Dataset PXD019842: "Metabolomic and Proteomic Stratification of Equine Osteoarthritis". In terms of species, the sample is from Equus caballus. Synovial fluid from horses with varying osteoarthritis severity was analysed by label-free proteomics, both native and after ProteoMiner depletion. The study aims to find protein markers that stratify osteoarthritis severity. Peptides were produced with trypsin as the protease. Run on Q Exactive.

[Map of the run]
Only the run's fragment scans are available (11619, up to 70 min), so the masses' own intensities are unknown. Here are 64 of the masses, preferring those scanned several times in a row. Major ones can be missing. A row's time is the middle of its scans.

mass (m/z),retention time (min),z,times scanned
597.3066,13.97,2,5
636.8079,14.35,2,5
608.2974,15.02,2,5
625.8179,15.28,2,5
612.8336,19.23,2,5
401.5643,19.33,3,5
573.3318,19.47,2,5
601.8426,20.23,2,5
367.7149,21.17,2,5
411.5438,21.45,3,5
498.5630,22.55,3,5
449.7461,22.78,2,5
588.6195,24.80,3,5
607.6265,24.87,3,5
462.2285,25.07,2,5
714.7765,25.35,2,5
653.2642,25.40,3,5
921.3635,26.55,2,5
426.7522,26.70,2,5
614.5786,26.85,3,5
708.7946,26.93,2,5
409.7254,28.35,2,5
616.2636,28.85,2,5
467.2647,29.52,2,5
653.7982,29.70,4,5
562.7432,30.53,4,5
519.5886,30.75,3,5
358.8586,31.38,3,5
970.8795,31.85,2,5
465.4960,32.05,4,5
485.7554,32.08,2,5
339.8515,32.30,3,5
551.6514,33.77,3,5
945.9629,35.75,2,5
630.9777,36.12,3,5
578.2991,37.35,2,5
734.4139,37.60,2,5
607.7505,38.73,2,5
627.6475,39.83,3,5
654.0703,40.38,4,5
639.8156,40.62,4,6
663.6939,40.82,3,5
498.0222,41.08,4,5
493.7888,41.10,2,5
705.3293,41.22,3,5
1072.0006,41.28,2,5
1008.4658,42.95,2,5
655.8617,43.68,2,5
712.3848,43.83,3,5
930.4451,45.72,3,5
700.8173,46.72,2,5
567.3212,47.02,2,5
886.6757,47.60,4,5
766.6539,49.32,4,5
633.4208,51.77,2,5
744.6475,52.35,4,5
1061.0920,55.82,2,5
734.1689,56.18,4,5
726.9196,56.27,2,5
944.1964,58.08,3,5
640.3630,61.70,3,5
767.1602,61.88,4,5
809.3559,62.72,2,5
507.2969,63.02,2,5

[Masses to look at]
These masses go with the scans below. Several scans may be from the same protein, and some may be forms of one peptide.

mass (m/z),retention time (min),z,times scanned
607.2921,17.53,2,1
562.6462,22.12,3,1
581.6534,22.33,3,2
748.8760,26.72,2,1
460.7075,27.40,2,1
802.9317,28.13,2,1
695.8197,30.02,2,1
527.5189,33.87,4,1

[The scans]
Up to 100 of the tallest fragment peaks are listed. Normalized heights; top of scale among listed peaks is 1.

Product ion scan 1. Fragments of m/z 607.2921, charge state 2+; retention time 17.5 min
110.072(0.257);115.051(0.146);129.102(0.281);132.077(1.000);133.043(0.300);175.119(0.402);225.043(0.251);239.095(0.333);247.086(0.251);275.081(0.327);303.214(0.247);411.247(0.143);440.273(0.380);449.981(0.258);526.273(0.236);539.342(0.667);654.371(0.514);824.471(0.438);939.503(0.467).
Match: NC[+57.0215]DGIDVHRK
Posterior probability: 0.99
Source protein: Pregnancy zone protein (LOC100061763, F6REX3)
Fragment ions: 110.072 imm. H | 129.102 y1-H2O | 133.043 imm. C(cam) | 247.086 a2 | 275.081 b2 | 303.214 y2 | 440.273 y3 | 539.342 y4 | 654.371 y5 | 824.471 y7 | 939.503 y8

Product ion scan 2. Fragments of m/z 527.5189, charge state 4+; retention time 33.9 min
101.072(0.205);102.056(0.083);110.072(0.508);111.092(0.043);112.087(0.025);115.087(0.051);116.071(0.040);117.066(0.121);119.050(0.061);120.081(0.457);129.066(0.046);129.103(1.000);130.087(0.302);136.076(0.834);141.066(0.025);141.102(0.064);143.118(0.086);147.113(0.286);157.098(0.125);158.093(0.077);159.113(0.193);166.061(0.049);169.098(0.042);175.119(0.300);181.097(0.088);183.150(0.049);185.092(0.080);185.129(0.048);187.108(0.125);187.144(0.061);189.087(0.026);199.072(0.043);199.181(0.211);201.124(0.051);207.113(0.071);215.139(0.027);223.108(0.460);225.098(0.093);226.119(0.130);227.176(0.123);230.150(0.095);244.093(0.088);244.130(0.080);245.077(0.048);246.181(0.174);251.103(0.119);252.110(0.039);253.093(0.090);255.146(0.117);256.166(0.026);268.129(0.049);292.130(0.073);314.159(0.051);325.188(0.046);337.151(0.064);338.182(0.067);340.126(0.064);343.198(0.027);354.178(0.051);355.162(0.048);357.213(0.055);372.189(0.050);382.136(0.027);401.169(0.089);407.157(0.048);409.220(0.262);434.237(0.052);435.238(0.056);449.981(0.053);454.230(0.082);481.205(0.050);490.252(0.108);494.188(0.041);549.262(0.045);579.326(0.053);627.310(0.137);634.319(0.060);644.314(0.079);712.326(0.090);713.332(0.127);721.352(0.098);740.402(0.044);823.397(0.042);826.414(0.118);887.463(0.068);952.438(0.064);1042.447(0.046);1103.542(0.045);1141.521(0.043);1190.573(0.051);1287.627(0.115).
Match: VSYQDKVPSTDFLHN[+0.9840]EVK
Posterior probability: 0.90
Source protein: SMB domain-containing protein (F6VTD3)
Fragment ions: 101.072 imm. Q | 102.056 imm. E | 110.072 imm. H | 120.081 imm. F | 129.103 y1-H2O | 130.087 y1-NH3 | 136.076 imm. Y | 147.113 y1 | 159.113 a2 | 169.098 b2-H2O | 187.108 b2 | 246.181 y2 | 314.159 y5^2+ | 343.198 int DKV | 357.213 y3-H2O | 372.189 int QDK | 382.136 int HN[+0.9840]E | 401.169 int PSTD | 407.157 int YQD | 481.205 int HN[+0.9840]EV | 490.252 y4 | 494.188 int SYQD | 627.310 y5 | 644.314 y11^2+ | 721.352 b6 | 740.402 y6 | 887.463 y7 | 1103.542 y9 | 1190.573 y10 | 1287.627 y11

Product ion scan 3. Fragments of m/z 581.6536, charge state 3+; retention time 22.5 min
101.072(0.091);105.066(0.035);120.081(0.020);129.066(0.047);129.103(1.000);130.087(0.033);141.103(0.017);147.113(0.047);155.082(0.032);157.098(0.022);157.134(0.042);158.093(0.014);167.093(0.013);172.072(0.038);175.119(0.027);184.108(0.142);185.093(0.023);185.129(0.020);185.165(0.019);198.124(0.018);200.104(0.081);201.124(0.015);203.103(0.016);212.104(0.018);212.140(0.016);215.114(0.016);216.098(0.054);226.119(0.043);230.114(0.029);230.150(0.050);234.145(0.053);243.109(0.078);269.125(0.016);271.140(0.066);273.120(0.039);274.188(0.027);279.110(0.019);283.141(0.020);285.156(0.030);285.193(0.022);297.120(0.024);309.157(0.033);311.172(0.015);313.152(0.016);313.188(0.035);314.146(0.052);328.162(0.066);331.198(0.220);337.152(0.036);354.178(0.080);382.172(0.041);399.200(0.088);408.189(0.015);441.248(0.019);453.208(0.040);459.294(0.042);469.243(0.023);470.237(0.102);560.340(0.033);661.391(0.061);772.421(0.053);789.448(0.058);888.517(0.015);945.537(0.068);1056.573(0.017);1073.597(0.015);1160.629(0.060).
Match: [+57.0215]-VNGAAISQGVQTTKPSK
Posterior probability: 0.75
Source protein: Immmunoglobulin lambda light chain variable region (IGL, A0A0A1E6F3), if the peptide is right
Fragment ions: 101.072 imm. Q | 129.066 int GA | 129.103 a1 | 130.087 y1-NH3 | 147.113 y1 | 157.098 b1 | 157.134 int AI-CO | 172.072 int NG | 185.093 int PS | 185.129 int AI | 200.104 int GAA | 201.124 int IS | 203.103 int TT | 212.104 int QT-H2O | 216.098 int SQ | 230.114 int QT | 230.150 y4^2+ | 234.145 y2 | 243.109 int NGA | 271.140 b2 | 273.120 int SQG | 285.156 int QGV | 313.188 y3-H2O | 314.146 int NGAA | 328.162 b3 | 331.198 y3 | 382.172 b4-NH3 | 399.200 b4 | 453.208 b5-NH3 | 459.294 y4 | 470.237 b5 | 560.340 y5 | 661.391 y6 | 772.421 y7-NH3 | 789.448 y7 | 888.517 y8 | 945.537 y9 | 1056.573 y10-NH3 | 1073.597 y10 | 1160.629 y11

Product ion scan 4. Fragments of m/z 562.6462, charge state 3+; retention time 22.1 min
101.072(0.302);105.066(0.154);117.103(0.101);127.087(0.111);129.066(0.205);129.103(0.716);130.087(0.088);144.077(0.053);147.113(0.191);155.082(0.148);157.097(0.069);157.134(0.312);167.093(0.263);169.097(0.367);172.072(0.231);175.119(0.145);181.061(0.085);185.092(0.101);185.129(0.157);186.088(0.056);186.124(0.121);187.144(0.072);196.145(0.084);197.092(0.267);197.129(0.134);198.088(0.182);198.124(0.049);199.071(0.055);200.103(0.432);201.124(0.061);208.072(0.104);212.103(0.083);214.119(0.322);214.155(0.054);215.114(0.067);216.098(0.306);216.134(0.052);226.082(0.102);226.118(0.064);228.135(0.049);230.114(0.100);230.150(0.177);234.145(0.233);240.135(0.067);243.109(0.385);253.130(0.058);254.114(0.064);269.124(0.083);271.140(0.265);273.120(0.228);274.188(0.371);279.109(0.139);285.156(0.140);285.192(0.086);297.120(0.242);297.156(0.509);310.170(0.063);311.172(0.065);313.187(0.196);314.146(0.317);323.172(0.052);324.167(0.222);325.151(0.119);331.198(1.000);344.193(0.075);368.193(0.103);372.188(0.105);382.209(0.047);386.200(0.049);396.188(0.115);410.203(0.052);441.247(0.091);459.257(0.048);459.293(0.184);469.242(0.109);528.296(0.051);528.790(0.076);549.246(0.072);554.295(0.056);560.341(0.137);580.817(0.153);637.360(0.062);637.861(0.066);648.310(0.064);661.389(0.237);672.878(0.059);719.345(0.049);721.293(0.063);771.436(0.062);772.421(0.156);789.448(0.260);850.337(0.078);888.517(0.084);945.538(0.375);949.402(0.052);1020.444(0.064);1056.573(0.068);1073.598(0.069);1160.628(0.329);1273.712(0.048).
Match: VNGAAISQGVQTTKPSK
Posterior probability: 0.99
Source protein: Immmunoglobulin lambda light chain variable region (IGL, A0A0A1E6F3)
Fragment ions: 101.072 imm. Q | 129.103 y1-H2O | 130.087 y1-NH3 | 147.113 y1 | 157.097 y3-H2O^2+ | 186.124 a2 | 197.092 b2-NH3 | 200.103 int GAA | 214.119 b2 | 216.134 y2-H2O | 230.150 y4^2+ | 234.145 y2 | 243.109 int NGA | 253.130 b3-H2O | 254.114 b3-NH3 | 271.140 b3 | 273.120 int SQG | 285.156 int QGV | 313.187 y3-H2O | 314.146 int NGAA | 324.167 b4-H2O | 325.151 b4-NH3 | 331.198 y3 | 372.188 int SQGV | 396.188 b5-NH3 | 459.257 int QTTK | 459.293 y4 | 528.296 y10-H2O^2+ | 528.790 y10-NH3^2+ | 560.341 y5 | 580.817 y11^2+ | 637.360 y12^2+ | 637.861 y12^2+ M+1 | 661.389 y6 | 672.878 y13^2+ | 771.436 y7-H2O | 772.421 y7-NH3 | 789.448 y7 | 888.517 y8 | 945.538 y9 | 1056.573 y10-NH3 | 1073.598 y10 | 1160.628 y11 | 1273.712 y12

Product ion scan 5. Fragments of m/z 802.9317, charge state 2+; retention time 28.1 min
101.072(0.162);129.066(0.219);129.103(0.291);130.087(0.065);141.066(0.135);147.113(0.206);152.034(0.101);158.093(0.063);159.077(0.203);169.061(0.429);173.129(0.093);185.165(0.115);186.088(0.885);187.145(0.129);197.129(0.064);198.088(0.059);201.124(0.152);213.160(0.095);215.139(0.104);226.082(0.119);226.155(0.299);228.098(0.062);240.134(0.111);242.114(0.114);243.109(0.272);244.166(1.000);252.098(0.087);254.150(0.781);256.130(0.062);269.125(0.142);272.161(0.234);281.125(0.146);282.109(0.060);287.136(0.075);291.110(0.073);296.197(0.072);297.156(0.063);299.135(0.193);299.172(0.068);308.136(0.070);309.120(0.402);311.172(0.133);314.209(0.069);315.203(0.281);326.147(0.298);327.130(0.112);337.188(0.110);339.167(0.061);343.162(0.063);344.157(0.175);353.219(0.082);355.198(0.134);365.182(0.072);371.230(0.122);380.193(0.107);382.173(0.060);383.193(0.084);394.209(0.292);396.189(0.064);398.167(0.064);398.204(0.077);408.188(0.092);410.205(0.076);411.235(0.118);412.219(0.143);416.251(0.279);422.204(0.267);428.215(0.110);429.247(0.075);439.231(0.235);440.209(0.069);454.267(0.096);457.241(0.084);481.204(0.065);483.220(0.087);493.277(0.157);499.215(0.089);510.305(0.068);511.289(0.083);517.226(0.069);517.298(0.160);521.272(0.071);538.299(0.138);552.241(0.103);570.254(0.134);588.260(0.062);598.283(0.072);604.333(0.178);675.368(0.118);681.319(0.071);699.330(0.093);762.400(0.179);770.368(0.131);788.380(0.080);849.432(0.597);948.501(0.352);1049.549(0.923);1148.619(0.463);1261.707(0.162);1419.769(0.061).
Match: GQGTLVTVSSASTTAPK
Posterior probability: 0.99
Source protein: Immunoglobulin heavy constant mu (IGHM, A0A5F5PLA4)
Fragment ions: 101.072 imm. Q | 129.103 y1-H2O | 130.087 y1-NH3 | 141.066 int GT-H2O | 147.113 y1 | 158.093 a2 | 159.077 int GT | 169.061 b2-NH3 | 173.129 int VT-CO | 185.165 int LV-CO | 186.088 b2 | 187.145 int TL-CO | 197.129 int TL-H2O | 201.124 int VT | 213.160 int LV | 215.139 int TL | 226.082 b3-NH3 | 226.155 y2-H2O | 243.109 b3 | 244.166 y2 | 254.150 int GTL-H2O | 269.125 int QGT-H2O | 272.161 int GTL | 287.136 int QGT | 296.197 int TLV-H2O | 314.209 int TLV | 315.203 y3 | 326.147 b4-H2O | 327.130 b4-NH3 | 344.157 b4 | 371.230 int GTLV | 416.251 y4 | 429.247 a5 | 439.231 b5-H2O | 457.241 b5 | 517.298 y5 | 538.299 b6-H2O | 604.333 y6 | 675.368 y7 | 762.400 y8 | 849.432 y9 | 948.501 y10 | 1049.549 y11 | 1148.619 y12 | 1261.707 y13 | 1419.769 y15

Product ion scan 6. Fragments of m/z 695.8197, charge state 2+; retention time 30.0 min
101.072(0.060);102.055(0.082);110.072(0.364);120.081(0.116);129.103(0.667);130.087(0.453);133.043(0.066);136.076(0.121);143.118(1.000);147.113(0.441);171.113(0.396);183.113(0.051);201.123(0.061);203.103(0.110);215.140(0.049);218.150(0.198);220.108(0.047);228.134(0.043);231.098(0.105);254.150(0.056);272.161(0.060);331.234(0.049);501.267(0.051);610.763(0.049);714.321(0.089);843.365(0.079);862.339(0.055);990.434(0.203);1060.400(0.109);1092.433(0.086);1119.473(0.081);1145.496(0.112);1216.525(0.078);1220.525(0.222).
Match: AVTEFESC[+57.0215]NLAK + a sodium ion in place of a proton (+21.982 Da) (site open)
Posterior probability: 0.90
Source protein: a variant or close relative of Serotransferrin (TF, P27425)
Fragment ions: 102.055 imm. E | 120.081 imm. F | 129.103 y1-H2O | 130.087 y1-NH3 | 133.043 imm. C(cam) | 143.118 a2 | 147.113 y1 | 171.113 b2 | 201.123 y2-NH3 | 203.103 int TE-CO | 218.150 y2 | 228.134 int NL | 231.098 int TE | 254.150 b3-H2O | 272.161 b3 | 331.234 y3 | 610.763 y10^2+ | 843.365 y7 | 990.434 y8 | 1060.400 b9 | 1119.473 y9 | 1220.525 y10

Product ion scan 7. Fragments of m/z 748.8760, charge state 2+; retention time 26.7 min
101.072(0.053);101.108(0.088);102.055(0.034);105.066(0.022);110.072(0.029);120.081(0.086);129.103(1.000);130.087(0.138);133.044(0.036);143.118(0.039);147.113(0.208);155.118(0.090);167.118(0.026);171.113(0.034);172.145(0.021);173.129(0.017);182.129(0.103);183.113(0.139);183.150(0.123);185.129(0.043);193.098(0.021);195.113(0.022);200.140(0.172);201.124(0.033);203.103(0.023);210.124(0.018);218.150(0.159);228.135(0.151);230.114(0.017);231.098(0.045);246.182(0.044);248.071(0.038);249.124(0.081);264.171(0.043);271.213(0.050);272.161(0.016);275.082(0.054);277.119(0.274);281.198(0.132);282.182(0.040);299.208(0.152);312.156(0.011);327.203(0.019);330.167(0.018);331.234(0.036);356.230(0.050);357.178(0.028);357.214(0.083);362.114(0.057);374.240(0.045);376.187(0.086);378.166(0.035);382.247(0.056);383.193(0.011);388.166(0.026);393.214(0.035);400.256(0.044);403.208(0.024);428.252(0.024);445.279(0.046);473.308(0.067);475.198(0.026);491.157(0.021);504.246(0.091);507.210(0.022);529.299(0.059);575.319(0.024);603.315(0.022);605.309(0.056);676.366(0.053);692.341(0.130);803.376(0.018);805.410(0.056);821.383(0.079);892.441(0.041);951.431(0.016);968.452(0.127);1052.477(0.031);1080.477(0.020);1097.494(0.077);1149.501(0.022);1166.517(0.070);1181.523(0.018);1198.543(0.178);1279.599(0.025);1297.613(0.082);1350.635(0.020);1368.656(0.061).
Relative to scan 6, this peptide measures about 106.11 Da heavier. The peaks in common include scan 6's y1, y2 and y3. Moved by the same mass: scan 6's b9 to 1166.517 (b10 here).
Match: KAVTEFESC[+57.0215]NLAK
Posterior probability: 0.99
Source protein: a variant or close relative of Serotransferrin (TF, P27425)
Fragment ions: 101.108 a1 | 102.055 imm. E | 120.081 imm. F | 129.103 y1-H2O | 130.087 y1-NH3 | 133.044 imm. C(cam) | 143.118 int AV-CO | 147.113 y1 | 171.113 int AV | 172.145 a2 | 182.129 b2-H2O | 183.113 b2-NH3 | 185.129 int LA | 200.140 b2 | 201.124 y2-NH3 | 203.103 int TE-CO | 218.150 y2 | 228.135 int NL | 231.098 int TE | 248.071 int SC[+57.0215] | 249.124 int EF-CO | 271.213 a3 | 272.161 int AVT | 275.082 int C[+57.0215]N | 277.119 int EF | 281.198 b3-H2O | 282.182 b3-NH3 | 299.208 b3 | 312.156 int VTE-H2O | 330.167 int VTE | 331.234 y3 | 362.114 int SC[+57.0215]N | 378.166 int TEF | 382.247 b4-H2O | 388.166 int C[+57.0215]NL | 400.256 b4 | 403.208 b7^2+ | 428.252 y4-NH3 | 445.279 y4 | 475.198 int SC[+57.0215]NL | 491.157 int ESC[+57.0215]N | 507.210 int TEFE | 529.299 b5 | 605.309 y5 | 676.366 b6 | 692.341 y6 | 803.376 y7-H2O | 805.410 b7 | 821.383 y7 | 892.441 b8 | 951.431 y8-NH3 | 968.452 y8 | 1052.477 b9 | 1080.477 y9-NH3 | 1097.494 y9 | 1166.517 b10 | 1181.523 y10-NH3 | 1198.543 y10 | 1279.599 b11 | 1297.613 y11 | 1350.635 b12 | 1368.656 y12

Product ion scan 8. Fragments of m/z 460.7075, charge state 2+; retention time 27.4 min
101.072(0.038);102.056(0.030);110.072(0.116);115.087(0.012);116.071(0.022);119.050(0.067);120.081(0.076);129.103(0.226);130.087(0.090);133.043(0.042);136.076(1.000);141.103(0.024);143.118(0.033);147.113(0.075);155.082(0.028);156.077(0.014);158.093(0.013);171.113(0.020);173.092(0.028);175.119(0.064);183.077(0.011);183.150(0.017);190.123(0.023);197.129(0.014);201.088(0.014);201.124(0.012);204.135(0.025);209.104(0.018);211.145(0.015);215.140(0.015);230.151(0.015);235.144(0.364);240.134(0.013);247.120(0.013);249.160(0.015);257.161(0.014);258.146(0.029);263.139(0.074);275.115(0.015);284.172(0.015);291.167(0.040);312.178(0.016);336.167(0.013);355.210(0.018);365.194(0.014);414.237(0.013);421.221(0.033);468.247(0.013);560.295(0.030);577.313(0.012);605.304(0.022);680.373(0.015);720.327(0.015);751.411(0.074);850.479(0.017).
Match: EAC[+57.0215]TFHR
Posterior probability: 0.40
Source protein: Serotransferrin (TF, P27425), if the peptide is right
Fragment ions: 102.056 a1 | 110.072 imm. H | 120.081 imm. F | 133.043 imm. C(cam) | 158.093 y1-NH3 | 173.092 a2 | 175.119 y1 | 183.077 b2-H2O | 201.088 b2 | 312.178 y2 | 560.295 y4 | 720.327 y5

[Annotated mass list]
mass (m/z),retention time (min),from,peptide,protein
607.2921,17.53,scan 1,NC[+57.0215]DGIDVHRK,Pregnancy zone protein (F6REX3)
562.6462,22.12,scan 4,VNGAAISQGVQTTKPSK,IGL
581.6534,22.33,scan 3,[+57.0215]-VNGAAISQGVQTTKPSK (uncertain),"IGL, if the peptide is right"
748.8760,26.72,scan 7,KAVTEFESC[+57.0215]NLAK,a variant or close relative of TF
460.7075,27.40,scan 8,EAC[+57.0215]TFHR (only a guess),"TF, if the peptide is right"
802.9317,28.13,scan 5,GQGTLVTVSSASTTAPK,IGHM
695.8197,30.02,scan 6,"AVTEFESC[+57.0215]NLAK plus a sodium ion in place of a proton (+21.982 Da), site not determined",a variant or close relative of TF
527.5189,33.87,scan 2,VSYQDKVPSTDFLHN[+0.9840]EVK,SMB domain-containing protein (F6VTD3)

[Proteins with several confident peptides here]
- Scans 6 and 7: 2 peptides of Serotransferrin (TF, P27425) or of its close relatives. Scan 8 may belong here too.